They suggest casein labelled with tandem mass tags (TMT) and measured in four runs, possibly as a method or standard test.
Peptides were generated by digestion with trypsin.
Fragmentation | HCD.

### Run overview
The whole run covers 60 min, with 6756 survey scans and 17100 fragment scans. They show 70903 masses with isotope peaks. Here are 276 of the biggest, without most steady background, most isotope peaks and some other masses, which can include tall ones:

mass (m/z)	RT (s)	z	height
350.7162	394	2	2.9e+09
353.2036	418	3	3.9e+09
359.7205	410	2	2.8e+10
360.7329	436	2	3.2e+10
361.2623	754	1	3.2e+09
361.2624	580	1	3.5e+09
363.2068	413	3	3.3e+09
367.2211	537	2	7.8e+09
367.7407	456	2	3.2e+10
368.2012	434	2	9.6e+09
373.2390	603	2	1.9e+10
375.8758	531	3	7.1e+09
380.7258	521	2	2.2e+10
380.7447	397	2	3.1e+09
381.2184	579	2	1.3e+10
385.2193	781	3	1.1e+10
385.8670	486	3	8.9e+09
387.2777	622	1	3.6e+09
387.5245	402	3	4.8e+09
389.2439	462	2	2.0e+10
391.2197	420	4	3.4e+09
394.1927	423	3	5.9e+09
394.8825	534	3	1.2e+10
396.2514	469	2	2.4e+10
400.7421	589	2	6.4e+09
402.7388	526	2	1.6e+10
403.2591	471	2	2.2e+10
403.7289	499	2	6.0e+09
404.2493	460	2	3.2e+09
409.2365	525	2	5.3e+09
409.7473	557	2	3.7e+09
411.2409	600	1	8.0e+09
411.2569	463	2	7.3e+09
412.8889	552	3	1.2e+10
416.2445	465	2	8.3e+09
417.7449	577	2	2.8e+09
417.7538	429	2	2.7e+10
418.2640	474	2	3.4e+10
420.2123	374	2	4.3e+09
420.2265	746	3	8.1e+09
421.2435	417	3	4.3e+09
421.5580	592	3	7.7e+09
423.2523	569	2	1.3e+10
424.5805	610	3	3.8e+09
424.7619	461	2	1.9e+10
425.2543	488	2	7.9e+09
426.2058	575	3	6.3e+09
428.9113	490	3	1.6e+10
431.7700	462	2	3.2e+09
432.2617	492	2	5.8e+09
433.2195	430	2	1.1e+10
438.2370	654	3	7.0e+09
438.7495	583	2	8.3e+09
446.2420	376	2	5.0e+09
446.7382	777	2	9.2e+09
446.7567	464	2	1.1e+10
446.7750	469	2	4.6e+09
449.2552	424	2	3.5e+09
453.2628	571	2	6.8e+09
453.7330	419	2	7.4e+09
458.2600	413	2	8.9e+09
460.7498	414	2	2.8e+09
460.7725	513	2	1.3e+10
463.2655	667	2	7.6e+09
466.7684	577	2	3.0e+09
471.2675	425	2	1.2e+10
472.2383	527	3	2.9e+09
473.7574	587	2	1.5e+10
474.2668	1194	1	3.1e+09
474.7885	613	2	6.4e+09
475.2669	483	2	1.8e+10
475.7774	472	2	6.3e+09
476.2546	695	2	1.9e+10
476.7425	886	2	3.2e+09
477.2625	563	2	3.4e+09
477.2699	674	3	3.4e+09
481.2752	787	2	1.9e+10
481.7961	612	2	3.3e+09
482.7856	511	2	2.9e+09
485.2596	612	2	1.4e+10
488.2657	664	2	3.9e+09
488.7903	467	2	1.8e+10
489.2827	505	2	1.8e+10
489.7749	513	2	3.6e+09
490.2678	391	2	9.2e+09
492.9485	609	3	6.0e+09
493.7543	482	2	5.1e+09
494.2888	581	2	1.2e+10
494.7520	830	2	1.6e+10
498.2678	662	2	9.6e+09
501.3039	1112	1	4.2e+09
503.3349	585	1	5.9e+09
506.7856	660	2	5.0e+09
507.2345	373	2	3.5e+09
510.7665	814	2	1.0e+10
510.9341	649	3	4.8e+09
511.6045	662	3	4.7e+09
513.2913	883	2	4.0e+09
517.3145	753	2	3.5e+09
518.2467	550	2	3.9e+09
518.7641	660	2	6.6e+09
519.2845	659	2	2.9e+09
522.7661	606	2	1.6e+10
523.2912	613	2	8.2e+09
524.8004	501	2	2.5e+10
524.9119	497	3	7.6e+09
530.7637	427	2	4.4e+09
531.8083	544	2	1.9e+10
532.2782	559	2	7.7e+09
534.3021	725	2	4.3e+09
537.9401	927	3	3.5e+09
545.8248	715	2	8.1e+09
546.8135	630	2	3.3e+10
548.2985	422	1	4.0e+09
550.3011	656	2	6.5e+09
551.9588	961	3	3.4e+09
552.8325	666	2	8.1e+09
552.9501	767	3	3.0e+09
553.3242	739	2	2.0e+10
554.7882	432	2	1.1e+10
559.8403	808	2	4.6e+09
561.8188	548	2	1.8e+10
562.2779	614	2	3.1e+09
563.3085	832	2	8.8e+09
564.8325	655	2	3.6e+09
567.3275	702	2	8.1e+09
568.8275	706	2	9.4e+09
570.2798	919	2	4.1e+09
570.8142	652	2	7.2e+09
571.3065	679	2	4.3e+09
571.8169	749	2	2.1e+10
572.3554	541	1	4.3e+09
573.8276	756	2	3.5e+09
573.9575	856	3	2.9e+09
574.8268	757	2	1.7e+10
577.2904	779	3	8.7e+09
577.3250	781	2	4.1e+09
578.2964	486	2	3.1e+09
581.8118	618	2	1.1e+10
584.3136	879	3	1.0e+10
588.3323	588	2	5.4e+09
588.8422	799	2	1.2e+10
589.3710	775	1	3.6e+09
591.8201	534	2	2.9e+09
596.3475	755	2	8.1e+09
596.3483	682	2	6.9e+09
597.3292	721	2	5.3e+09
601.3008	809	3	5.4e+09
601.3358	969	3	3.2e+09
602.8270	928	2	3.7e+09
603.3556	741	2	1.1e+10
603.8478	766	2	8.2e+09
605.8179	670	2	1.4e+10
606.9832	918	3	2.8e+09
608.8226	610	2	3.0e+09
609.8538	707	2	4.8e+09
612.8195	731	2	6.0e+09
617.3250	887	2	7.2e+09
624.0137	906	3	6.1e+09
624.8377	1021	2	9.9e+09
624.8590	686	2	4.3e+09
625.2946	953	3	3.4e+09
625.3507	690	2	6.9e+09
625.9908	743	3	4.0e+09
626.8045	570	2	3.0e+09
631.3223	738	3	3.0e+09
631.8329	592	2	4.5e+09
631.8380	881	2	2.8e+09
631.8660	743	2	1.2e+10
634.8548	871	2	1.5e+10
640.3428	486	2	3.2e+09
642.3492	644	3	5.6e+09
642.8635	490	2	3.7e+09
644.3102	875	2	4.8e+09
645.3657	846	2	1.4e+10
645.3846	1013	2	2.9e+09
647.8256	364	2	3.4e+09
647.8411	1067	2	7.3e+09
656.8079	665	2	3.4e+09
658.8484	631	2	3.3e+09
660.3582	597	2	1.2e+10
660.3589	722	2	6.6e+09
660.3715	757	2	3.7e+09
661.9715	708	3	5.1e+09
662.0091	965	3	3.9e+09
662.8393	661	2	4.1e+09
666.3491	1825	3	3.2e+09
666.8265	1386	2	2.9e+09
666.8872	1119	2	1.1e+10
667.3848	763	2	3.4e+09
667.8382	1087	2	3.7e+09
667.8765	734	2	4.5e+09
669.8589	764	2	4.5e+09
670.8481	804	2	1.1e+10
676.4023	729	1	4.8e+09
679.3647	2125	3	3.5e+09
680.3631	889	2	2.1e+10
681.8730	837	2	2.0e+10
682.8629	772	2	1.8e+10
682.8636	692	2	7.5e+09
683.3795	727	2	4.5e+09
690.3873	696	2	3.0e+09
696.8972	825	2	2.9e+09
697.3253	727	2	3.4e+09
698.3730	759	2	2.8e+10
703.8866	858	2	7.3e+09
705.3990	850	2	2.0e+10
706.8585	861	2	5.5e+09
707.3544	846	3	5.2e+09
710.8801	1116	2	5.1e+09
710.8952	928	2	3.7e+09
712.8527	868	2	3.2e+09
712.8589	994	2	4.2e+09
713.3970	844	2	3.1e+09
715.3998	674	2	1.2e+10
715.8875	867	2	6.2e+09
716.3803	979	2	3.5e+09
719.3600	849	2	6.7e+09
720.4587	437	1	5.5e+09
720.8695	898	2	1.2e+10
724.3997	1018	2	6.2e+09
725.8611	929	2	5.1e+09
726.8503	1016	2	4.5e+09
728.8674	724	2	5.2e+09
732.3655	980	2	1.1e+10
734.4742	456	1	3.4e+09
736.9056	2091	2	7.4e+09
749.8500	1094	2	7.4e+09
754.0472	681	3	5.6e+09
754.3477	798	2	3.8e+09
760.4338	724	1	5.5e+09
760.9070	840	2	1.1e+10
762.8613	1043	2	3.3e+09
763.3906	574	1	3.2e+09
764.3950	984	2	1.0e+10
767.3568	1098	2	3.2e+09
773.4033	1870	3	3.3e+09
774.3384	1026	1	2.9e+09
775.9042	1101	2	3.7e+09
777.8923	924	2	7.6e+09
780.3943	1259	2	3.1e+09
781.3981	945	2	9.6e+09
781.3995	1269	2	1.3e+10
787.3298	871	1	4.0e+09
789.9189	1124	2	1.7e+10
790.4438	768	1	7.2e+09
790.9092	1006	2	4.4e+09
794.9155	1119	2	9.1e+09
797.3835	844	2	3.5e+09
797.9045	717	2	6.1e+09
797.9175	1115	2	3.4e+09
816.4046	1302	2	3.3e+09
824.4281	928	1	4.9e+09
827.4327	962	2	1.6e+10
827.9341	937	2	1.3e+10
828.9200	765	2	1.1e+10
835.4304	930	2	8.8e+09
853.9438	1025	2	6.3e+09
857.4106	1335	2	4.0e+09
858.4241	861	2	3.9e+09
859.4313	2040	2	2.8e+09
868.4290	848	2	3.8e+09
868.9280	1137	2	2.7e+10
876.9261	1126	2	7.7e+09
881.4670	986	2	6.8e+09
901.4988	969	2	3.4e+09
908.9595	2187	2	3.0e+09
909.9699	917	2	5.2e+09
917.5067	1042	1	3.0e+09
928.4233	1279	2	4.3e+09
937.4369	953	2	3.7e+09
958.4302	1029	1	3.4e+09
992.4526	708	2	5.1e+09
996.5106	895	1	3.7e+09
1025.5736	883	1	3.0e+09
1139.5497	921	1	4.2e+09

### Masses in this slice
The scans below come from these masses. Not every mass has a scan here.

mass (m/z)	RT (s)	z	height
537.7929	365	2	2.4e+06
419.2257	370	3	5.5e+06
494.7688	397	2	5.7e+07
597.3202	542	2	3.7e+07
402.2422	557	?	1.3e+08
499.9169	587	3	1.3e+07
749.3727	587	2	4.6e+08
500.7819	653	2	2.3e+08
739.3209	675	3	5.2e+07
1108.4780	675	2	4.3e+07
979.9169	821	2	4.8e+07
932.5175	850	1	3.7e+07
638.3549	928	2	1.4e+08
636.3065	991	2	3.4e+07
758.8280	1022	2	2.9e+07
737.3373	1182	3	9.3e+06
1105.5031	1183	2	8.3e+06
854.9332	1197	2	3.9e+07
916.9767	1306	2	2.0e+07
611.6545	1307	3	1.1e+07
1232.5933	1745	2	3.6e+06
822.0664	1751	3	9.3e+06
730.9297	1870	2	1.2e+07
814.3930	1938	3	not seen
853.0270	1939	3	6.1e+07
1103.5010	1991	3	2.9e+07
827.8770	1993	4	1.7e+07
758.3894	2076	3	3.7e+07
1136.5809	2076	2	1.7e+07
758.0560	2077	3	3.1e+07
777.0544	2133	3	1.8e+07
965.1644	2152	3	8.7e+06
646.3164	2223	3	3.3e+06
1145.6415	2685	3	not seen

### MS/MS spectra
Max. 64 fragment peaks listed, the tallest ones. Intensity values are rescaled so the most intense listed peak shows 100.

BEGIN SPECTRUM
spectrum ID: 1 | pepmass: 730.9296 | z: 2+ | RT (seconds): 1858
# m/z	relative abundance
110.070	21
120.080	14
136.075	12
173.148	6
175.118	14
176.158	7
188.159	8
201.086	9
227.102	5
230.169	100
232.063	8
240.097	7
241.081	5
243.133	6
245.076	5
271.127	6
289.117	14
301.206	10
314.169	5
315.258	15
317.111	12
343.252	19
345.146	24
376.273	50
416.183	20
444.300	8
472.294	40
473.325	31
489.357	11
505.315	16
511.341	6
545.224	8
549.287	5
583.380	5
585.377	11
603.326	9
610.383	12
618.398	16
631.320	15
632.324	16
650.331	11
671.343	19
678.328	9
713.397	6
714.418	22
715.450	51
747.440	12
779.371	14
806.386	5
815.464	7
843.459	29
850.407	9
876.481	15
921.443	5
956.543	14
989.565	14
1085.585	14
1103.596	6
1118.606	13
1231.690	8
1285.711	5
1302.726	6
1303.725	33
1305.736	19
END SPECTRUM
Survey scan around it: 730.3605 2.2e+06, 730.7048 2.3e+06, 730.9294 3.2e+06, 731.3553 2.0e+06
Possible peptides:
- (tmt)-LEIEELEK(tmt) (firm, 99%)
Annotation: intact tag (230.169) | a1 (315.258) | b1 (343.252) | y1 (376.273) | a2 (444.300) | b2 (472.294) | y2 (505.315) | b3 (585.377) | y3 (618.398) | b4 (714.418) | y4 (747.440) | a5 (815.464) | b5 (843.459) | y5 (876.481) | b6 (956.543) | y6 (989.565) | b7 (1085.585) | y7 (1118.606)

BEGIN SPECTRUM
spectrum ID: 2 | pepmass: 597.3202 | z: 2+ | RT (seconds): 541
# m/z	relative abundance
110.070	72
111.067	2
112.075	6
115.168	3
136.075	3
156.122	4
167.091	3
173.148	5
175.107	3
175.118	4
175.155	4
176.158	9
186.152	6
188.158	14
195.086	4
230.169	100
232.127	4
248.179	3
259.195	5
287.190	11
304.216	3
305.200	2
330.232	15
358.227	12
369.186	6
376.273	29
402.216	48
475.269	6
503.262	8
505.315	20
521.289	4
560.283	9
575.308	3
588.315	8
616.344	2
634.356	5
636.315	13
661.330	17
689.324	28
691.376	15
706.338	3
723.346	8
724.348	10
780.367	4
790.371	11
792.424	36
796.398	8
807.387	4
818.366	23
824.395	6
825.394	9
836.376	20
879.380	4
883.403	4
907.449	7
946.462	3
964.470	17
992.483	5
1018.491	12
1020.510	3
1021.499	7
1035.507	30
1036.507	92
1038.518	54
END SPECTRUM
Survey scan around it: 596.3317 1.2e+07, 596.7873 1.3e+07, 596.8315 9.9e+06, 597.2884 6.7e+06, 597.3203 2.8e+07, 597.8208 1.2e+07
Possible peptides:
- (tmt)-GDTGEEK(tmt) (firm, 99%)
Annotation: intact tag (230.169) | a1 (259.195) | b1 (287.190) | y1 (376.273) | b2 (402.216) | a3 (475.269) | b3 (503.262) | y2 (505.315) | b4 (560.283) | prec-H2O^2 (588.315) | y3-H2O (616.344) | y3 (634.356) | a5 (661.330) | b5 (689.324) | y4 (691.376) | a6 (790.371) | y5 (792.424) | b6 (818.366) | y6 (907.449)

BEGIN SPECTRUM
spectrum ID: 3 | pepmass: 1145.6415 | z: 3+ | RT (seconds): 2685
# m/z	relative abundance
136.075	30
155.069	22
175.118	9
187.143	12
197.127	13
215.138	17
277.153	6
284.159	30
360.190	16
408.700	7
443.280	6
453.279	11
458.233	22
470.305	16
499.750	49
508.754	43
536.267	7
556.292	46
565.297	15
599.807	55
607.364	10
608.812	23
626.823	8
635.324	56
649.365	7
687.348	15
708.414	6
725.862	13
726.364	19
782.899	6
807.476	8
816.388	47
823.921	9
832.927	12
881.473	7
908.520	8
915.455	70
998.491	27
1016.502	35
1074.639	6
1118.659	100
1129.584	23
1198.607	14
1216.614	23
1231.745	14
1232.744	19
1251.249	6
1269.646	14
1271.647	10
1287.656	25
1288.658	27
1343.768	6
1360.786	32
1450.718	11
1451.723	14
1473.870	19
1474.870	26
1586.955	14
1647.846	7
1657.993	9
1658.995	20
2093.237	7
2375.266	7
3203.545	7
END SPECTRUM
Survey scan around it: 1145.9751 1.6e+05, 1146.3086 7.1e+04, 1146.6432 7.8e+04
Possible peptides:
- (tmt)-GGVEDEVTLSAYITIALLEIPLTVTHPVVR (firm, 99%)
Annotation: imm Y (136.075) | y1 (175.118) | int. TL-CO (187.143) | int. PV (197.127) | int. TL (215.138) | int. YI (277.153) | b3 (443.280) | y4-NH3 (453.279) | y4 (470.305) | y5 (607.364) | int. PLTVTH (649.365) | b5 (687.348) | y6 (708.414) | y7 (807.476) | b6 (816.388) | y8 (908.520) | b7 (915.455) | b8-H2O (998.491) | b8 (1016.502) | y19^2 (1074.639) | y10 (1118.659) | b9 (1129.584) | b10-H2O (1198.607) | b10 (1216.614) | y11 (1231.745) | y11 iso1 (1232.744) | b11-H2O (1269.646) | b11 (1287.656) | b11 iso1 (1288.658) | y12-NH3 (1343.768) | y12 (1360.786) | b12 (1450.718) | b12 iso1 (1451.723) | y13 (1473.870) | y13 iso1 (1474.870) | y14 (1586.955) | y15 (1657.993)

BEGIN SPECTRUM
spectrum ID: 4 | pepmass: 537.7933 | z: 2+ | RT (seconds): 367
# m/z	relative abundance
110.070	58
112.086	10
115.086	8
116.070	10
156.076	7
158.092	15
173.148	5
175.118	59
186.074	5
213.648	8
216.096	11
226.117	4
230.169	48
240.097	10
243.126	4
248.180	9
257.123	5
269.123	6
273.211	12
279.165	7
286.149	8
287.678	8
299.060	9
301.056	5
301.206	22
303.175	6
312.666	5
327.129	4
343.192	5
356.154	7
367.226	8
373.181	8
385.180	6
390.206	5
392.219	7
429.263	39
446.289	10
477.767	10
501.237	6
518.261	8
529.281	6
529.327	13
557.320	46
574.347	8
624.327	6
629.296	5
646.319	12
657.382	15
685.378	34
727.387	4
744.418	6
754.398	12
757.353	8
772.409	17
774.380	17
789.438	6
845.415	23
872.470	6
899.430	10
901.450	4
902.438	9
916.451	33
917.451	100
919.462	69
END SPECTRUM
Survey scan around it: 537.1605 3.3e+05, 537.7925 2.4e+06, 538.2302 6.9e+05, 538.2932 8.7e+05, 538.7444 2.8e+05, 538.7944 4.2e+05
Possible peptides:
- (tmt)-AQQQSQR (firm, 99%)
Annotation: imm R-NH3 (112.086) | y1-NH3 (158.092) | y1 (175.118) | intact tag (230.169) | a1 (273.211) | y2-NH3 (286.149) | b1 (301.206) | y2 (303.175) | y3-NH3 (373.181) | int. QQQ (385.180) | y3 (390.206) | b2 (429.263) | y4-NH3 (501.237) | y4 (518.261) | prec-NH3^2 (529.281) | a3 (529.327) | b3 (557.320) | y5-NH3 (629.296) | y5 (646.319) | a4 (657.382) | b4 (685.378) | a5 (744.418) | b5-H2O (754.398) | y6-NH3 (757.353) | b5 (772.409) | y6 (774.380)

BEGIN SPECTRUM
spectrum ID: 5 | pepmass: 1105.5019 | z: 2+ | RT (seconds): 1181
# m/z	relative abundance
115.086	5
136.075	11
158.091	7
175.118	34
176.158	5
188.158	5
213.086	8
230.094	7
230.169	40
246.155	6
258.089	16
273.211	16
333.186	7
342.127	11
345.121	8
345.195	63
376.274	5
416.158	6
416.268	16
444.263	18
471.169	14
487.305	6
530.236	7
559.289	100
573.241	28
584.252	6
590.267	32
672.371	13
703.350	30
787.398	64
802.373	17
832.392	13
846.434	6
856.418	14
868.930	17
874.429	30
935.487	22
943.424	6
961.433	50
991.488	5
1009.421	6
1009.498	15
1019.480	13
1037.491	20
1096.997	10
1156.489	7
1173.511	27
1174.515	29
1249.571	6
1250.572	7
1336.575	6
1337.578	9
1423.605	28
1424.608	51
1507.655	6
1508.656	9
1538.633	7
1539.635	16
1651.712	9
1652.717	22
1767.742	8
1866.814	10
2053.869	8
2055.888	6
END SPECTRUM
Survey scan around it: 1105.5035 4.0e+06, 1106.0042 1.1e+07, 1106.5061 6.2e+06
Possible peptides:
- (tmt)-DVDIDSYPDEELPC(cam)SAR (firm, 99%)
Annotation: imm Y (136.075) | y1-NH3 (158.091) | y1 (175.118) | int. PD (213.086) | int. PC(cam)-CO (230.094) | intact tag (230.169) | y2 (246.155) | int. PC(cam) (258.089) | y3 (333.186) | int. PDE (342.127) | int. PC(cam)S (345.121) | b1 (345.195) | int. PC(cam)SA (416.158) | a2 (416.268) | b2 (444.263) | int. PDEE (471.169) | b3 (559.289) | y5-NH3 (573.241) | int. PDEEL (584.252) | y5 (590.267) | b4 (672.371) | y6 (703.350) | b5 (787.398) | y7 (832.392) | a6 (846.434) | b6-H2O (856.418) | b6 (874.429) | y8-H2O (943.424) | y8 (961.433) | a7 (1009.498) | b7-H2O (1019.480) | b7 (1037.491) | prec-NH3^2 (1096.997) | y10-NH3 (1156.489) | y10 (1173.511) | y10 iso1 (1174.515) | b9 (1249.571) | b9 iso1 (1250.572) | y11 (1336.575) | y11 iso1 (1337.578) | y12 (1423.605) | b11 (1507.655) | b11 iso1 (1508.656) | y13 (1538.633) | y14 (1651.712)

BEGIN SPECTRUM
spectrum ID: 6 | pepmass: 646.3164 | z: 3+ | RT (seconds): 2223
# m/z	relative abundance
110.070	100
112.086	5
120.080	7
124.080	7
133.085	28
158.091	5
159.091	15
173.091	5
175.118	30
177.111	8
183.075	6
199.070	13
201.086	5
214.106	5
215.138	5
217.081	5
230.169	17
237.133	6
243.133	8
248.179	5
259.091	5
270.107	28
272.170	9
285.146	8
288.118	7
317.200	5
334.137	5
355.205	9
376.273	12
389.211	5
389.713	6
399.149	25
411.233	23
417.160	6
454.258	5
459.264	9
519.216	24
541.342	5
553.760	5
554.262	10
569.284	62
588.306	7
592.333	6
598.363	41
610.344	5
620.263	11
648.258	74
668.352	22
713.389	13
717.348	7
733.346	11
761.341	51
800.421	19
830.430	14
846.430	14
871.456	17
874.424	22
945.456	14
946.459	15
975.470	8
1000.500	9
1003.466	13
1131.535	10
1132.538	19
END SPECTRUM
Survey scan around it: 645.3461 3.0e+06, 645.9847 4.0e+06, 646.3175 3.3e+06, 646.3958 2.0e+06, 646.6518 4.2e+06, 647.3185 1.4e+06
Possible peptides:
- (tmt)-SHDVHWDIEEGVQR isolated at M+1 (firm, 99%)
Annotation: imm H (110.070) | imm R-NH3 (112.086) | y1-NH3 (158.091) | imm W (159.091) | y1 (175.118) | intact tag (230.169) | b3^2 (285.146) | b1 (317.200) | b2 (454.258) | y4 (459.264) | b7^2 (553.760) | b7^2 iso1 (554.262) | b3 (569.284) | y5 (588.306) | b4 (668.352) | y6 (717.348) | y7 (830.430) | y8 (945.456) | y8 iso1 (946.459) | y9 (1131.535) | y9 iso1 (1132.538)

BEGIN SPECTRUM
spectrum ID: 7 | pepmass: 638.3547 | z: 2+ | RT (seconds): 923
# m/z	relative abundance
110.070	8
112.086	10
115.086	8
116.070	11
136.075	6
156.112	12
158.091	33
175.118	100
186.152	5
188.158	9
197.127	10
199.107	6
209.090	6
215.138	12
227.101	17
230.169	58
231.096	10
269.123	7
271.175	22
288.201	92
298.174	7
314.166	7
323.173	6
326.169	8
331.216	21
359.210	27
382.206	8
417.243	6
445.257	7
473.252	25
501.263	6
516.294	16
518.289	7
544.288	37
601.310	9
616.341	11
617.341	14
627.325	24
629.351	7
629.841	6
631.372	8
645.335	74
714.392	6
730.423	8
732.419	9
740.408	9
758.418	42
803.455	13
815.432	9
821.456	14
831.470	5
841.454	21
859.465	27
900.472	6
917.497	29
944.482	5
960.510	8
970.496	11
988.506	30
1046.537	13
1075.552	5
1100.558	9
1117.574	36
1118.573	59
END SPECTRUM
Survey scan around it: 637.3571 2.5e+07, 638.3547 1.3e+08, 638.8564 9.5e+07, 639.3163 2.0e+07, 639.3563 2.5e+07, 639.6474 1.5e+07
Possible peptides:
- (tmt)-ENATLTELR (firm, 99%)
Annotation: imm R-NH3 (112.086) | y1-NH3 (158.091) | y1 (175.118) | int. TL-H2O (197.127) | int. TL (215.138) | intact tag (230.169) | int. TE (231.096) | y2-NH3 (271.175) | y2 (288.201) | a1 (331.216) | b1 (359.210) | y3 (417.243) | a2 (445.257) | b2 (473.252) | y4-NH3 (501.263) | a3 (516.294) | y4 (518.289) | b3 (544.288) | a4 (617.341) | b4-H2O (627.325) | prec-H2O^2 (629.351) | prec-NH3^2 (629.841) | y5 (631.372) | b4 (645.335) | a5 (730.423) | y6 (732.419) | b5-H2O (740.408) | b5 (758.418) | y7 (803.455) | a6 (831.470) | b6-H2O (841.454) | b6 (859.465) | y8-NH3 (900.472) | y8 (917.497) | a7 (960.510) | b7-H2O (970.496) | b7 (988.506)

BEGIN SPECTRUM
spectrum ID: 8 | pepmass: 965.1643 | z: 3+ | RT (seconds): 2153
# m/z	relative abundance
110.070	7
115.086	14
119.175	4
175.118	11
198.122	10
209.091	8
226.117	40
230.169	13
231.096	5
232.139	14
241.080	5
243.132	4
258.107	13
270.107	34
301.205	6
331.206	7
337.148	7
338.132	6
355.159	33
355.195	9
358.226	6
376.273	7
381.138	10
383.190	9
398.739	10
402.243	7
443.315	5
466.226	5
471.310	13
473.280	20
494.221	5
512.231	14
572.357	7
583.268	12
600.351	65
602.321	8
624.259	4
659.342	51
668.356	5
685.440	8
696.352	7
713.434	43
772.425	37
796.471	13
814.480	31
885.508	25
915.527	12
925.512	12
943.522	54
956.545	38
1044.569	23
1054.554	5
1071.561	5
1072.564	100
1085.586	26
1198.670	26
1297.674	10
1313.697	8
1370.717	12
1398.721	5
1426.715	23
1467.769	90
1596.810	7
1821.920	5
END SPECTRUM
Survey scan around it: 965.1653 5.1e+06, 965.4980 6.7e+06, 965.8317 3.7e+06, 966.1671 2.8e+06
Possible peptides:
- (tmt)-AGLEITEEPQEPGDLEALLGEAAVGR (firm, 99%)
Annotation: y1 (175.118) | int. PQ-CO (198.122) | int. PQ (226.117) | intact tag (230.169) | int. TE (231.096) | y2 (232.139) | int. LE (243.132) | int. QE (258.107) | int. PGD (270.107) | b1 (301.205) | y3 (331.206) | int. EPQ-H2O (337.148) | int. EPQ (355.159) | b2 (358.226) | int. PGDL (383.190) | y4 (402.243) | a3 (443.315) | b3 (471.310) | y5 (473.280) | int. PGDLE (512.231) | a4 (572.357) | int. PGDLEA (583.268) | b4 (600.351) | y6 (602.321) | int. PQEPGD (624.259) | y7 (659.342) | a5 (685.440) | b5 (713.434) | y8 (772.425) | b6-H2O (796.471) | b6 (814.480) | y9 (885.508) | a7 (915.527) | b7-H2O (925.512) | b7 (943.522) | y10 (956.545) | a8 (1044.569) | b8-H2O (1054.554) | b8 (1072.564) | y11 (1085.586) | y12 (1198.670) | b10 (1297.674) | y13 (1313.697) | y14 (1370.717) | a11 (1398.721) | b11 (1426.715) | y15 (1467.769) | y16 (1596.810) | y18 (1821.920)

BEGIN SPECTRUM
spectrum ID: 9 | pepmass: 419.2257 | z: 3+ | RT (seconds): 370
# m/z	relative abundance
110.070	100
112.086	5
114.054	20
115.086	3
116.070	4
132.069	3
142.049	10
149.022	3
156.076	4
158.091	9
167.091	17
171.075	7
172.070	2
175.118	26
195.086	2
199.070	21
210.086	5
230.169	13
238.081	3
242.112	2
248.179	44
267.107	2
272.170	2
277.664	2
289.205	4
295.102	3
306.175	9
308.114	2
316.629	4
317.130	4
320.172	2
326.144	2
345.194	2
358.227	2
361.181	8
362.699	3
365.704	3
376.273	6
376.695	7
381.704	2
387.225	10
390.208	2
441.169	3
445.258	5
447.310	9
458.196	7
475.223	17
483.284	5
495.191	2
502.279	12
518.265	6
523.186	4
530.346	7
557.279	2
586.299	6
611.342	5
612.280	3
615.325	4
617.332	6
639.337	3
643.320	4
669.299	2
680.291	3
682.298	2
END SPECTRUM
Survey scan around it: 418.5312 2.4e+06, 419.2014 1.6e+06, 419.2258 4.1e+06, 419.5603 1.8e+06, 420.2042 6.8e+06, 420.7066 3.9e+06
Possible peptides:
- (tmt)-QSGHVQSQR (firm, 99%)
Annotation: imm H (110.070) | imm R-NH3 (112.086) | y1-NH3 (158.091) | y1 (175.118) | intact tag (230.169) | b4^2 (320.172) | b1 (358.227) | y3 (390.208) | b2 (445.258) | b3 (502.279) | y4 (518.265) | a4 (611.342) | y5 (617.332) | b4 (639.337)

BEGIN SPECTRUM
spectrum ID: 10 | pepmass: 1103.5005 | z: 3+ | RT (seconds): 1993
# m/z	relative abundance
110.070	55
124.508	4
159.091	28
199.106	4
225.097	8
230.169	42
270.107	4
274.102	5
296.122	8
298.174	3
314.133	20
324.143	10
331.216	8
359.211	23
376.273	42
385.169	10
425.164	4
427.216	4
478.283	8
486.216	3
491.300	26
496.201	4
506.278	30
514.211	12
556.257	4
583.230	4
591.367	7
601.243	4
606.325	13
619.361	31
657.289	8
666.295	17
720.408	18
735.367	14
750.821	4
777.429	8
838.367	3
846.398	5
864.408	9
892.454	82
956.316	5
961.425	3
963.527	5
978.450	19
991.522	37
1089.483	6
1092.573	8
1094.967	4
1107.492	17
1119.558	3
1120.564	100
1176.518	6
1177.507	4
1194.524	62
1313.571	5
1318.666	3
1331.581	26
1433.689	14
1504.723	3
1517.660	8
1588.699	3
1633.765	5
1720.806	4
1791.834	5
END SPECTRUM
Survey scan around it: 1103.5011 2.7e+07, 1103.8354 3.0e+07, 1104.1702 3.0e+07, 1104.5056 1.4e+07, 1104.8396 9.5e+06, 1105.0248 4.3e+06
Possible peptides:
- (tmt)-EFITGDVEPTDAESAWHSENEEDDK(tmt) (firm, 99%)
Annotation: imm H (110.070) | imm W (159.091) | int. PT (199.106) | int. HS (225.097) | intact tag (230.169) | int. TGD (274.102) | int. PTD-H2O (296.122) | int. PTD (314.133) | int. WH (324.143) | a1 (331.216) | b1 (359.211) | y1 (376.273) | int. PTDA (385.169) | int. VEPT (427.216) | a2 (478.283) | y2 (491.300) | b2 (506.278) | int. PTDAE (514.211) | a3 (591.367) | int. PTDAES (601.243) | y3 (606.325) | b3 (619.361) | y9-H2O^2 (657.289) | y9^2 (666.295) | b4 (720.408) | y4 (735.367) | y10-NH3^2 (750.821) | b5 (777.429) | y12^2 (838.367) | y5-H2O (846.398) | y5 (864.408) | b6 (892.454) | y6-NH3 (961.425) | a7 (963.527) | y6 (978.450) | b7 (991.522) | y7-H2O (1089.483) | a8 (1092.573) | y17^2 (1094.967) | y7 (1107.492) | b8 (1120.564) | y8-H2O (1176.518) | y8-NH3 (1177.507) | y8 (1194.524) | y9-H2O (1313.571) | b10 (1318.666) | y9 (1331.581) | b11 (1433.689) | b12 (1504.723) | y10 (1517.660) | y11 (1588.699) | b13 (1633.765) | b14 (1720.806) | b15 (1791.834)

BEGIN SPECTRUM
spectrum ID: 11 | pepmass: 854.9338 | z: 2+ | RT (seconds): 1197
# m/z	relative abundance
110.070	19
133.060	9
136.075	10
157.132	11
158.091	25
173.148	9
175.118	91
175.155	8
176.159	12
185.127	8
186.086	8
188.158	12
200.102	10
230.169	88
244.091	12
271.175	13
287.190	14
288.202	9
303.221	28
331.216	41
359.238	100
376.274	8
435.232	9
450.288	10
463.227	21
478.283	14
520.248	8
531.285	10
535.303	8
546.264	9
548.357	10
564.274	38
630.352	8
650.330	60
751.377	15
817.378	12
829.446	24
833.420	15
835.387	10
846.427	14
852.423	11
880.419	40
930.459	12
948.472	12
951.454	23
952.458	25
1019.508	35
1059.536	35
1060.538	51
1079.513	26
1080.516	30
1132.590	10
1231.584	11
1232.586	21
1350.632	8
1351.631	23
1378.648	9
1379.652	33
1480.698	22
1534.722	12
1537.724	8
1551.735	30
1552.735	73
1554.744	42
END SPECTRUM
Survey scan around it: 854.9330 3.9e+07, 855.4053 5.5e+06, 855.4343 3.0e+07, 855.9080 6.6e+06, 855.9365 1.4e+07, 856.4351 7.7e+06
Possible peptides:
- (tmt)-TFGDTEAQVGDALR (firm, 99%)
Annotation: int. AL-CO (157.132) | y1-NH3 (158.091) | y1 (175.118) | int. AL (185.127) | int. AQ (200.102) | intact tag (230.169) | int. GDA (244.091) | y2-NH3 (271.175) | y2 (288.202) | a1 (303.221) | b1 (331.216) | y3 (359.238) | a2 (450.288) | b2 (478.283) | y5 (531.285) | b3 (535.303) | y6 (630.352) | b4 (650.330) | b5 (751.377) | y8 (829.446) | prec-NH3^2 (846.427) | a6 (852.423) | b6 (880.419) | b7 (951.454) | b7 iso1 (952.458) | y10 (1059.536) | b8 (1079.513) | b8 iso1 (1080.516) | y12 (1231.584) | b11 (1350.632) | y13 (1378.648)

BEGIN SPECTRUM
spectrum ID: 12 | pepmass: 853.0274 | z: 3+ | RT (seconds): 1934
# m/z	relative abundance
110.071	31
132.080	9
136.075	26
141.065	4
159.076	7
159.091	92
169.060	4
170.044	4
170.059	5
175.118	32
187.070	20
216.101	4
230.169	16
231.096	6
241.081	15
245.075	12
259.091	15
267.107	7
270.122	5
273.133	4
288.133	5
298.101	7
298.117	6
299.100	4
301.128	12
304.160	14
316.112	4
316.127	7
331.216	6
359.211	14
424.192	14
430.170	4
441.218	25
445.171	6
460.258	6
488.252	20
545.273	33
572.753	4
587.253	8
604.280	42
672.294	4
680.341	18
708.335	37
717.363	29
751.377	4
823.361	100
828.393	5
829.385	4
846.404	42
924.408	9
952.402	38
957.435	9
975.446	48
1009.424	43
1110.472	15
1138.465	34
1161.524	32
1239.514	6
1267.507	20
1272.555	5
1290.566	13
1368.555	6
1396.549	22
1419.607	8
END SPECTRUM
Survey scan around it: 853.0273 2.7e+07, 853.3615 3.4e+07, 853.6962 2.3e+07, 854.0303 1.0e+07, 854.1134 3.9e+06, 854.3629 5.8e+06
Possible peptides:
- (tmt)-EEGYDEGEEEWEEIYHER (firm, 99%)
Annotation: imm H (110.071) | imm Y (136.075) | int. EG-CO (159.076) | imm W (159.091) | int. EG-H2O (169.060) | y1 (175.118) | int. EG (187.070) | intact tag (230.169) | int. EE-CO (231.096) | int. EE-H2O (241.081) | int. DE (245.075) | int. EE (259.091) | int. HE (267.107) | int. YH-CO (273.133) | int. EW-CO (288.133) | int. EGE-H2O (298.101) | int. EW-H2O (298.117) | int. YH (301.128) | y2 (304.160) | int. EGE (316.112) | int. EW (316.127) | a1 (331.216) | b1 (359.211) | y3-NH3 (424.192) | int. YHE (430.170) | y3 (441.218) | int. EEW (445.171) | a2 (460.258) | b2 (488.252) | b3 (545.273) | y8-NH3^2 (572.753) | y4-NH3 (587.253) | y4 (604.280) | a4 (680.341) | b4 (708.335) | y5 (717.363) | b5 (823.361) | y6-H2O (828.393) | y6-NH3 (829.385) | y6 (846.404) | a6 (924.408) | b6 (952.402) | y7-H2O (957.435) | y7 (975.446) | b7 (1009.424) | a8 (1110.472) | b8 (1138.465) | y8 (1161.524) | a9 (1239.514) | b9 (1267.507) | y9-H2O (1272.555) | y9 (1290.566) | a10 (1368.555) | b10 (1396.549) | y10 (1419.607)

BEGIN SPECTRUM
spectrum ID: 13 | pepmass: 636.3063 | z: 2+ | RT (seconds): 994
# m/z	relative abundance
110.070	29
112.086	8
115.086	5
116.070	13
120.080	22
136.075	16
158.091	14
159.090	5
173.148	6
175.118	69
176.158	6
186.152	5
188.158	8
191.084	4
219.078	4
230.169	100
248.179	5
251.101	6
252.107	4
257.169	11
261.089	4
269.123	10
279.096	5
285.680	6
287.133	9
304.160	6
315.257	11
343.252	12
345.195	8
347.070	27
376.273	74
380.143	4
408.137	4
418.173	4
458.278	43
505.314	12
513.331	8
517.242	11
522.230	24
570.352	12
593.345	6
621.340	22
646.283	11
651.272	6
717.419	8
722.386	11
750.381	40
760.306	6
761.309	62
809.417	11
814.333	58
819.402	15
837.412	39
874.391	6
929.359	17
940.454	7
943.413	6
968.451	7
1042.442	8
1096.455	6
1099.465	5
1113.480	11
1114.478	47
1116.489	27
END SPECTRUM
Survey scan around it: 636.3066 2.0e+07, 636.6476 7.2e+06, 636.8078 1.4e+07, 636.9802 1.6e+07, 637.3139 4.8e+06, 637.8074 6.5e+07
Possible peptides:
- (tmt)-LDYESMER (firm, 99%)
Annotation: imm R-NH3 (112.086) | imm Y (136.075) | y1-NH3 (158.091) | y1 (175.118) | intact tag (230.169) | y2-NH3 (287.133) | y2 (304.160) | a1 (315.257) | b1 (343.252) | int. YES (380.143) | int. DYE (408.137) | y3-NH3 (418.173) | b2 (458.278) | y4 (522.230) | a3 (593.345) | b3 (621.340) | y5 (651.272) | a4 (722.386) | b4 (750.381) | a5 (809.417) | y6 (814.333) | b5-H2O (819.402) | b5 (837.412) | y7 (929.359) | a6 (940.454) | b6 (968.451)
Probable second peptide in the scan: (tmt)-DGDEDISTEFGHK(tmt) (3+), giving y1 (376.273) | y2 (513.331) | b3 (517.242) | y3 (570.352) | b4 (646.283) | y4 (717.419) | b5 (761.309) | b6 (874.391)

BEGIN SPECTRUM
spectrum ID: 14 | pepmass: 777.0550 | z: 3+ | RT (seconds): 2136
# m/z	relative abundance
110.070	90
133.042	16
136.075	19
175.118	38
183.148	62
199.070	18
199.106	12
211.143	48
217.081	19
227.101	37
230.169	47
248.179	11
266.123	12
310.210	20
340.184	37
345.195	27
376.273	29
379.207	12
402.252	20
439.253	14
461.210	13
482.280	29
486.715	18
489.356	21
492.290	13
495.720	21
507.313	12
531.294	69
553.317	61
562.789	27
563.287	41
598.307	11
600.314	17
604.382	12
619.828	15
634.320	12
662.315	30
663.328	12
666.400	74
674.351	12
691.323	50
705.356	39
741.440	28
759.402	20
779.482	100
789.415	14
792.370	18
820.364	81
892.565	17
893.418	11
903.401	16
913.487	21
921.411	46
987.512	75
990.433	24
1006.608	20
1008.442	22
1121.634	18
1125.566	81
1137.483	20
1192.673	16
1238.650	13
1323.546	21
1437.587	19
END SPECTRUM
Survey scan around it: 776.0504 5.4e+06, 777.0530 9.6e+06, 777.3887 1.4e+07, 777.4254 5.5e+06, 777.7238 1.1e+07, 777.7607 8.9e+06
Possible peptides:
- (tmt)-TAEC(cam)ETSEADNILLAGHLR (firm, 99%)
Annotation: imm H (110.070) | imm C(cam) (133.042) | y1 (175.118) | int. SE-H2O (199.070) | int. SE (217.081) | intact tag (230.169) | int. AGH (266.123) | int. LAGH (379.207) | b2 (402.252) | y4 (482.280) | b3 (531.294) | y5 (553.317) | a4 (663.328) | y6 (666.400) | b4 (691.323) | y7 (779.482) | a5 (792.370) | b5 (820.364) | y8 (892.565) | a6 (893.418) | b6-H2O (903.401) | b6 (921.411) | b7-H2O (990.433) | y9 (1006.608) | b7 (1008.442) | y10 (1121.634) | b8 (1137.483) | y11 (1192.673) | b10 (1323.546) | b11 (1437.587)

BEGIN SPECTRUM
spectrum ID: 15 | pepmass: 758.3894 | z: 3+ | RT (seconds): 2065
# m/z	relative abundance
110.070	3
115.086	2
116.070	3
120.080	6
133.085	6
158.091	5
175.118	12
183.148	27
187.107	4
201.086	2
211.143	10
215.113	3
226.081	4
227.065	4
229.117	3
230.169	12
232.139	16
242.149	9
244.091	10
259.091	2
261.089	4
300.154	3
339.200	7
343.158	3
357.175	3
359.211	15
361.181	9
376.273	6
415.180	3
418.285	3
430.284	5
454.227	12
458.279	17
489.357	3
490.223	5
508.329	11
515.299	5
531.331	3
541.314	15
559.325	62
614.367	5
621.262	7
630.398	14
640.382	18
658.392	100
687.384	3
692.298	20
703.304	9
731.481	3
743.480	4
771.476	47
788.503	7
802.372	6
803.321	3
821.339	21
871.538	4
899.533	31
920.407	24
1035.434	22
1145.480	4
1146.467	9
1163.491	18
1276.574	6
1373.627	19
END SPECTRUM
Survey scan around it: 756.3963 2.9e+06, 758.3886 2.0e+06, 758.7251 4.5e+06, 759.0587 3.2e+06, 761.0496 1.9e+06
Possible peptides:
- (tmt)-EVTVIQPLQDVEAMEEGR isolated at M+1 (firm, 99%)
Annotation: y1-NH3 (158.091) | y1 (175.118) | int. PL-CO (183.148) | int. EA (201.086) | int. PL (211.143) | y2-NH3 (215.113) | int. VE (229.117) | intact tag (230.169) | y2 (232.139) | int. IQ (242.149) | int. QD (244.091) | int. EE (259.091) | int. ME (261.089) | int. VEA (300.154) | int. IQP (339.200) | int. QDV (343.158) | int. LQD (357.175) | b1 (359.211) | y3 (361.181) | int. DVEA (415.180) | a2 (430.284) | int. PLQD (454.227) | b2 (458.279) | y4 (490.223) | a3 (531.331) | b3-H2O (541.314) | b3 (559.325) | y5 (621.262) | a4 (630.398) | b4-H2O (640.382) | b4 (658.392) | y6 (692.298) | a5 (743.480) | b5 (771.476) | y7 (821.339) | a6 (871.538) | b6 (899.533) | y8 (920.407) | y9 (1035.434) | y10-H2O (1145.480) | y10-NH3 (1146.467) | y10 (1163.491) | y11 (1276.574) | y12 (1373.627)

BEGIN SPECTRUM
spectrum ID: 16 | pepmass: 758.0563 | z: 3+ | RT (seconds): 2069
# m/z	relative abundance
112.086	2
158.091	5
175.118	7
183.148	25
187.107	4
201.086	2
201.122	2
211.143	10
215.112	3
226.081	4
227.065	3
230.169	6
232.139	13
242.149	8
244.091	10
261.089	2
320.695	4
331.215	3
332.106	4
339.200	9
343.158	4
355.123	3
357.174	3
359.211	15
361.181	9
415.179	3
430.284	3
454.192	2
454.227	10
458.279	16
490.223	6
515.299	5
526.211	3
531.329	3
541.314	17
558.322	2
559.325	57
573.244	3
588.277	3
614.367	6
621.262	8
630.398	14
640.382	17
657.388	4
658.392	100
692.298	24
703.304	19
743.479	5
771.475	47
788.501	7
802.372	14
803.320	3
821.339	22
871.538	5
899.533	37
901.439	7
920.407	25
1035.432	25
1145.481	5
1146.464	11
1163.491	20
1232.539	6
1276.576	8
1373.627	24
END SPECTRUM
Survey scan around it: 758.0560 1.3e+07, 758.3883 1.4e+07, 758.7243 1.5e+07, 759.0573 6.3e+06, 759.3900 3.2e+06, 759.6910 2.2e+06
Possible peptides:
- (tmt)-EVTVIQPLQDVEAMEEGR (firm, 99%)
Annotation: imm R-NH3 (112.086) | y1-NH3 (158.091) | y1 (175.118) | int. PL-CO (183.148) | int. EA (201.086) | int. VT (201.122) | int. PL (211.143) | y2-NH3 (215.112) | intact tag (230.169) | y2 (232.139) | int. IQ (242.149) | int. QD (244.091) | int. ME (261.089) | a1 (331.215) | int. IQP (339.200) | int. QDV (343.158) | int. LQD (357.174) | b1 (359.211) | y3 (361.181) | int. DVEA (415.179) | a2 (430.284) | int. PLQD (454.227) | b2 (458.279) | y4 (490.223) | a3 (531.329) | b3-H2O (541.314) | b3 (559.325) | y10-H2O^2 (573.244) | y5 (621.262) | a4 (630.398) | b4-H2O (640.382) | b4 (658.392) | y6 (692.298) | a5 (743.479) | b5 (771.475) | y7 (821.339) | a6 (871.538) | b6 (899.533) | y8 (920.407) | y9 (1035.432) | y10-H2O (1145.481) | y10-NH3 (1146.464) | y10 (1163.491) | y11 (1276.576) | y12 (1373.627)

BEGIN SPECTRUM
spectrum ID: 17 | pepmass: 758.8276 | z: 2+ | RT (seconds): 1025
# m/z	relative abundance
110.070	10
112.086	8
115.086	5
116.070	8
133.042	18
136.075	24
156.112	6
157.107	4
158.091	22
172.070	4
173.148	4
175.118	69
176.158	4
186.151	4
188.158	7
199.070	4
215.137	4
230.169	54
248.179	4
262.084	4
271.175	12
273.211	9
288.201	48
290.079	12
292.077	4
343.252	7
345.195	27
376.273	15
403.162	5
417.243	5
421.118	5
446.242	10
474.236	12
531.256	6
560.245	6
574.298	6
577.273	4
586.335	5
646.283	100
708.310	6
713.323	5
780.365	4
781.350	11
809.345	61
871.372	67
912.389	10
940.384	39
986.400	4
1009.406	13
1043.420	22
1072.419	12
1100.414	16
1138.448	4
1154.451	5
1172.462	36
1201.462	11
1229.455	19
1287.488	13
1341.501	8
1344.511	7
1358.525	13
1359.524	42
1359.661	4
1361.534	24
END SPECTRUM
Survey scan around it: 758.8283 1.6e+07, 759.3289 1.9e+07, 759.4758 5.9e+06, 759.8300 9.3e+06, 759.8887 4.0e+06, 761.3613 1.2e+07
Possible peptides:
- (tmt)-DEGDYMC(cam)ELR (firm, 99%)
Annotation: imm R-NH3 (112.086) | imm C(cam) (133.042) | imm Y (136.075) | y1-H2O (157.107) | y1-NH3 (158.091) | y1 (175.118) | intact tag (230.169) | int. C(cam)E-CO (262.084) | y2-NH3 (271.175) | y2 (288.201) | int. C(cam)E (290.079) | int. MC(cam) (292.077) | b1 (345.195) | int. C(cam)EL (403.162) | y3 (417.243) | int. MC(cam)E (421.118) | a2 (446.242) | b2 (474.236) | b3 (531.256) | y4-NH3 (560.245) | y4 (577.273) | b4 (646.283) | y5 (708.310) | a5 (781.350) | b5 (809.345) | y6 (871.372) | a6 (912.389) | b6 (940.384) | y7 (986.400) | y8 (1043.420) | a7 (1072.419) | b7 (1100.414) | y9-H2O (1154.451) | y9 (1172.462) | a8 (1201.462) | b8 (1229.455)

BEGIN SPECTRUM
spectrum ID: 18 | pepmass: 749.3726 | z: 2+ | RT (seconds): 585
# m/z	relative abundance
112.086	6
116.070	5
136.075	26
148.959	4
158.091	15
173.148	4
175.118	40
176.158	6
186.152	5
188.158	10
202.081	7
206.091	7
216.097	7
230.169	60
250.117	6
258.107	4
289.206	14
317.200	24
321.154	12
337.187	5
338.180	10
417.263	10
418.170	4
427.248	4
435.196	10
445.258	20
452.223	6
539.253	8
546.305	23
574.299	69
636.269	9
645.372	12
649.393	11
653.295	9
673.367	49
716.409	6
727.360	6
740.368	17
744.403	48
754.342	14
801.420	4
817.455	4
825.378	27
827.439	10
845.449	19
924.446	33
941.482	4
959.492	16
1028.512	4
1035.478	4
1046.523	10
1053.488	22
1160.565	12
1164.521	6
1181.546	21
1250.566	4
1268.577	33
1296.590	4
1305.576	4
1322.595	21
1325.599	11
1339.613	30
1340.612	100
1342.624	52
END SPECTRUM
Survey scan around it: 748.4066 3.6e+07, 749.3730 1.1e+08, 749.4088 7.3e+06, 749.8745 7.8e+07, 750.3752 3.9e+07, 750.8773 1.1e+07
Possible peptides:
- (tmt)-SQEVATNSNYR (firm, 99%)
Annotation: imm R-NH3 (112.086) | imm Y (136.075) | y1-NH3 (158.091) | y1 (175.118) | int. NS (202.081) | int. TN (216.097) | intact tag (230.169) | int. QE (258.107) | a1 (289.206) | b1 (317.200) | y2-NH3 (321.154) | y2 (338.180) | a2 (417.263) | b2-H2O (427.248) | y3-NH3 (435.196) | b2 (445.258) | y3 (452.223) | y4 (539.253) | a3 (546.305) | b3 (574.299) | y5-NH3 (636.269) | a4 (645.372) | y5 (653.295) | b4 (673.367) | a5 (716.409) | prec-H2O^2 (740.368) | b5 (744.403) | y6 (754.342) | a6 (817.455) | y7 (825.378) | b6-H2O (827.439) | b6 (845.449) | y8 (924.446) | b7-H2O (941.482) | b7 (959.492) | b8-H2O (1028.512) | y9-H2O (1035.478) | b8 (1046.523) | y9 (1053.488) | b9 (1160.565) | y10-NH3 (1164.521) | y10 (1181.546)

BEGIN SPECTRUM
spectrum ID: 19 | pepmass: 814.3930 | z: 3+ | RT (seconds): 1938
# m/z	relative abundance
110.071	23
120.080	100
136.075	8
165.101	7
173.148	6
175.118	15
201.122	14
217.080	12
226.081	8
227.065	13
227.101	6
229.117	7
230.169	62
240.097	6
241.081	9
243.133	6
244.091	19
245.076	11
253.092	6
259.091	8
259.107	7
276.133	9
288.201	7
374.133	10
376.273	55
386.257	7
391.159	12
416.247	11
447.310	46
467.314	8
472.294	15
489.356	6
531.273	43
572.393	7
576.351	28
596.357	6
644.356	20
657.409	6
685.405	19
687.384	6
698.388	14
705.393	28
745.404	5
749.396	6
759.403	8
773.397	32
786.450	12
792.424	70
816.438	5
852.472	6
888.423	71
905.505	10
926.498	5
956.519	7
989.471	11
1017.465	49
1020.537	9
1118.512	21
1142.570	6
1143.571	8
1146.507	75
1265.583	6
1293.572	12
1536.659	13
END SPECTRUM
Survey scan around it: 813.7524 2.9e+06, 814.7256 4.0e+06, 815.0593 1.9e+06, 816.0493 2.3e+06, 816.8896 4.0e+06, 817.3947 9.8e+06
Possible peptides:
- (tmt)-WDLEDEEFQDISEEAK(tmt) (firm, 99%)
Annotation: imm F (120.080) | int. IS (201.122) | int. SE (217.080) | int. ED-H2O (227.065) | int. DL (229.117) | intact tag (230.169) | int. EE-H2O (241.081) | int. LE (243.133) | int. QD (244.091) | int. ED (245.076) | int. EE (259.091) | int. FQ (276.133) | y1 (376.273) | int. FQD (391.159) | b1 (416.247) | y2 (447.310) | b2 (531.273) | y3 (576.351) | b3 (644.356) | y4-H2O (687.384) | y4 (705.393) | a4 (745.404) | b4 (773.397) | y5 (792.424) | b5 (888.423) | y6 (905.505) | a6 (989.471) | b6 (1017.465) | y7 (1020.537) | a7 (1118.512) | b7 (1146.507) | a8 (1265.583) | b8 (1293.572) | b10 (1536.659)

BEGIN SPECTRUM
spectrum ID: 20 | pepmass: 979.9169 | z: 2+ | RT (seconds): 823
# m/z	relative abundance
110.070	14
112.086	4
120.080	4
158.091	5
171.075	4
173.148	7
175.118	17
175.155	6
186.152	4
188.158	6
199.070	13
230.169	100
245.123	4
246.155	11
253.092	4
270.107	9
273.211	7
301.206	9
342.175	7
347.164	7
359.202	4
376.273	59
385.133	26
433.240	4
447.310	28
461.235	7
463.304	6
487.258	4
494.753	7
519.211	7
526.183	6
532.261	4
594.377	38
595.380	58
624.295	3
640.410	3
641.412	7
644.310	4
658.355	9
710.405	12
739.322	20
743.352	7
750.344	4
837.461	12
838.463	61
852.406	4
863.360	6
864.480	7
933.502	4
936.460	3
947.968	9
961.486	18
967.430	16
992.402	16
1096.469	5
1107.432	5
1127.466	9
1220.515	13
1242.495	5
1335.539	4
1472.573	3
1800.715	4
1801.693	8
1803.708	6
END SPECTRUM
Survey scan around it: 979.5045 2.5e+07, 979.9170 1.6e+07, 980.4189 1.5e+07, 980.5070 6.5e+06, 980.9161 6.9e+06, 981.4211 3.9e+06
Possible peptides:
- (tmt)-AC(cam)YDIDEC(cam)SEQPSR (firm, 99%)
Annotation: imm R-NH3 (112.086) | y1-NH3 (158.091) | y1 (175.118) | intact tag (230.169) | y2-NH3 (245.123) | a1 (273.211) | b1 (301.206) | y3-NH3 (342.175) | y3 (359.202) | a2 (433.240) | b2 (461.235) | y4 (487.258) | b3 (624.295) | b4 (739.322) | b5 (852.406) | y7 (863.360) | b6 (967.430) | y8 (992.402) | b7 (1096.469) | y9 (1107.432) | y10 (1220.515) | y11 (1335.539) | b10 (1472.573)

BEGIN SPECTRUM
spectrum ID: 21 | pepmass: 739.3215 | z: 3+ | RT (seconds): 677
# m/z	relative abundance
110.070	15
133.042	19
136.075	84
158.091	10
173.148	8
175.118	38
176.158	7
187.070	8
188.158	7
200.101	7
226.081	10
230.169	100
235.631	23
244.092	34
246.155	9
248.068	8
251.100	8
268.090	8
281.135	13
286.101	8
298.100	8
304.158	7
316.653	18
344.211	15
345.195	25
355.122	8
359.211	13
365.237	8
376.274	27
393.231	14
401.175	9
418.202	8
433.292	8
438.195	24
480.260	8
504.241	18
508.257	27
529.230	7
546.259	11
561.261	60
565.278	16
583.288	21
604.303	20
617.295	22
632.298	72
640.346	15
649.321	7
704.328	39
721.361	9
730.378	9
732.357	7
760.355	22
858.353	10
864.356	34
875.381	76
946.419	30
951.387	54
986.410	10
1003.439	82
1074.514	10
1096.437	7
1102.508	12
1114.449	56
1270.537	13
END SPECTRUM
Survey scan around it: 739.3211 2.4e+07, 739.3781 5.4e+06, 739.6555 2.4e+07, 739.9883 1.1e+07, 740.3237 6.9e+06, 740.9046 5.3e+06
Possible peptides:
- (tmt)-NC(cam)GAQDAGVYSC(cam)SAQNER (firm, 99%)
Annotation: imm C(cam) (133.042) | imm Y (136.075) | y1-NH3 (158.091) | y1 (175.118) | int. DA (187.070) | int. AQ (200.101) | intact tag (230.169) | int. QD (244.092) | int. SC(cam) (248.068) | int. YS (251.100) | y2 (304.158) | b1 (344.211) | y3-NH3 (401.175) | y3 (418.202) | b2 (504.241) | y4-NH3 (529.230) | y4 (546.259) | b3 (561.261) | a4 (604.303) | y5 (617.295) | b4 (632.298) | y6 (704.328) | a5 (732.357) | b5 (760.355) | b6-NH3 (858.353) | y7 (864.356) | b6 (875.381) | b7 (946.419) | y8 (951.387) | b8-NH3 (986.410) | b8 (1003.439) | a9 (1074.514) | y9-H2O (1096.437) | b9 (1102.508) | y9 (1114.449) | y11 (1270.537)

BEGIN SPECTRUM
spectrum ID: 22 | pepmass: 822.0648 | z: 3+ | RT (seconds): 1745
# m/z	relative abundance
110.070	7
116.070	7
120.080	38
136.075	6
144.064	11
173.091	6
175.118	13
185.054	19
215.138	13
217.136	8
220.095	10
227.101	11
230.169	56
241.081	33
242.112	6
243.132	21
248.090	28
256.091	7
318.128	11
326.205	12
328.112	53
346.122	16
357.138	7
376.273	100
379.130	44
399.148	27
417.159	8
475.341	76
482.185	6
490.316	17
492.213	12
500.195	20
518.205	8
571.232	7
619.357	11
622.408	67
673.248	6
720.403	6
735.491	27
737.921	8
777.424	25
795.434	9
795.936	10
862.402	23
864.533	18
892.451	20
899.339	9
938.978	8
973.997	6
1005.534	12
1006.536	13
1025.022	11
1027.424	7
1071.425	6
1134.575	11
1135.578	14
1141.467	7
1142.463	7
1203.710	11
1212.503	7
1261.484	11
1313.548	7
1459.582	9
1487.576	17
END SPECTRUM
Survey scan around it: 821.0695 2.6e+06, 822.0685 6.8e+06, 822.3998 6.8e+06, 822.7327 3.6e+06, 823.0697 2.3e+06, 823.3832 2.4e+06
Possible peptides:
- (ac)-TDSATANGDDRDPEIELFVK(tmt) (firm, 99%)
Annotation: a1 (116.070) | imm F (120.080) | b1 (144.064) | int. AT (173.091) | int. EI-CO (215.138) | int. PE (227.101) | intact tag (230.169) | b2-H2O (241.081) | int. EI (243.132) | a3 (318.128) | b3-H2O (328.112) | b3 (346.122) | y1 (376.273) | b4-H2O (399.148) | b4 (417.159) | y2 (475.341) | b5-H2O (500.195) | b5 (518.205) | b6-H2O (571.232) | y3 (622.408) | y4 (735.491) | y10^2 (737.921) | y11^2 (795.434) | y11^2 iso1 (795.936) | y5 (864.533) | y15^2 (973.997) | y8 (1203.710) | b12 (1261.484) | a14 (1459.582) | b14 (1487.576)

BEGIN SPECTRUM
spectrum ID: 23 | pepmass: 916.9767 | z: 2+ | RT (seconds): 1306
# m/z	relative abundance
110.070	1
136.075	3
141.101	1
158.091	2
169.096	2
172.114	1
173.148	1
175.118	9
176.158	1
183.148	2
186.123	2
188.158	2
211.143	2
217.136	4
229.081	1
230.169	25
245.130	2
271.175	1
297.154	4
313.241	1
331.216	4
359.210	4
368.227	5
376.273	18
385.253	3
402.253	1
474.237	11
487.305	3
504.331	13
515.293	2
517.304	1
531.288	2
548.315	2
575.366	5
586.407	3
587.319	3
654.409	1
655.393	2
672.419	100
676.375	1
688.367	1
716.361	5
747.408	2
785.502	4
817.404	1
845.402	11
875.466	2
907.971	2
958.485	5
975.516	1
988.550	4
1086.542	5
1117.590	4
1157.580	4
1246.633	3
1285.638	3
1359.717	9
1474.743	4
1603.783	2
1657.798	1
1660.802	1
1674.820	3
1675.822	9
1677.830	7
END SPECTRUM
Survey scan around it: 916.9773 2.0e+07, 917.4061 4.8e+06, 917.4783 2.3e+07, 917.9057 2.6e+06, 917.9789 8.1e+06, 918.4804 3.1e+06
Possible peptides:
- (tmt)-EDLEELQAQYPIR (firm, 99%)
Annotation: imm Y (136.075) | y1-NH3 (158.091) | y1 (175.118) | intact tag (230.169) | y2-NH3 (271.175) | a1 (331.216) | b1 (359.210) | y3-NH3 (368.227) | y3 (385.253) | b2 (474.237) | y4-NH3 (531.288) | y4 (548.315) | b3 (587.319) | y5 (676.375) | a4 (688.367) | b4 (716.361) | y6 (747.408) | a5 (817.404) | b5 (845.402) | y7 (875.466) | prec-H2O^2 (907.971) | b6 (958.485) | y8 (988.550) | b7 (1086.542) | y9 (1117.590) | b8 (1157.580) | y10 (1246.633) | b9 (1285.638) | y11 (1359.717) | y12 (1474.743)

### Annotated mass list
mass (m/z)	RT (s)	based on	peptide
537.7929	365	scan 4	(tmt)-AQQQSQR
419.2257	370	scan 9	(tmt)-QSGHVQSQR
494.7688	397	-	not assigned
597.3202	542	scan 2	(tmt)-GDTGEEK(tmt)
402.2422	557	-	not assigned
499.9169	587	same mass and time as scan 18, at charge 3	(tmt)-SQEVATNSNYR
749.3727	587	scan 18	(tmt)-SQEVATNSNYR
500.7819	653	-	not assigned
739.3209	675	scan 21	(tmt)-NC(cam)GAQDAGVYSC(cam)SAQNER
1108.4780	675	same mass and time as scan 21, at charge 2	(tmt)-NC(cam)GAQDAGVYSC(cam)SAQNER
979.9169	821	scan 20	(tmt)-AC(cam)YDIDEC(cam)SEQPSR
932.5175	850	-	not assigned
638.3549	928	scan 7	(tmt)-ENATLTELR
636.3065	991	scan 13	(tmt)-LDYESMER
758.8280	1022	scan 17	(tmt)-DEGDYMC(cam)ELR
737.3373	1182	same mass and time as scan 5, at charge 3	(tmt)-DVDIDSYPDEELPC(cam)SAR
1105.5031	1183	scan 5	(tmt)-DVDIDSYPDEELPC(cam)SAR
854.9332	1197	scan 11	(tmt)-TFGDTEAQVGDALR
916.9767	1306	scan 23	(tmt)-EDLEELQAQYPIR
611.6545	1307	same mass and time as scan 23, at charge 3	(tmt)-EDLEELQAQYPIR
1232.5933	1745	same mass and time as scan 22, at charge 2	(ac)-TDSATANGDDRDPEIELFVK(tmt)
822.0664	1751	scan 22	(ac)-TDSATANGDDRDPEIELFVK(tmt)
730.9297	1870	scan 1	(tmt)-LEIEELEK(tmt)
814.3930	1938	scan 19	(tmt)-WDLEDEEFQDISEEAK(tmt)
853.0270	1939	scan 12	(tmt)-EEGYDEGEEEWEEIYHER
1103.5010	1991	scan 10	(tmt)-EFITGDVEPTDAESAWHSENEEDDK(tmt)
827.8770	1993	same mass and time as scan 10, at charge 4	(tmt)-EFITGDVEPTDAESAWHSENEEDDK(tmt)
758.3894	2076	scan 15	(tmt)-EVTVIQPLQDVEAMEEGR isolated at M+1
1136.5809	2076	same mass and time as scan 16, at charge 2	(tmt)-EVTVIQPLQDVEAMEEGR
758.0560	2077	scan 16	(tmt)-EVTVIQPLQDVEAMEEGR
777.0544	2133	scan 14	(tmt)-TAEC(cam)ETSEADNILLAGHLR
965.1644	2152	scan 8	(tmt)-AGLEITEEPQEPGDLEALLGEAAVGR
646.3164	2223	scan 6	(tmt)-SHDVHWDIEEGVQR isolated at M+1
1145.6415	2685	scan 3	(tmt)-GGVEDEVTLSAYITIALLEIPLTVTHPVVR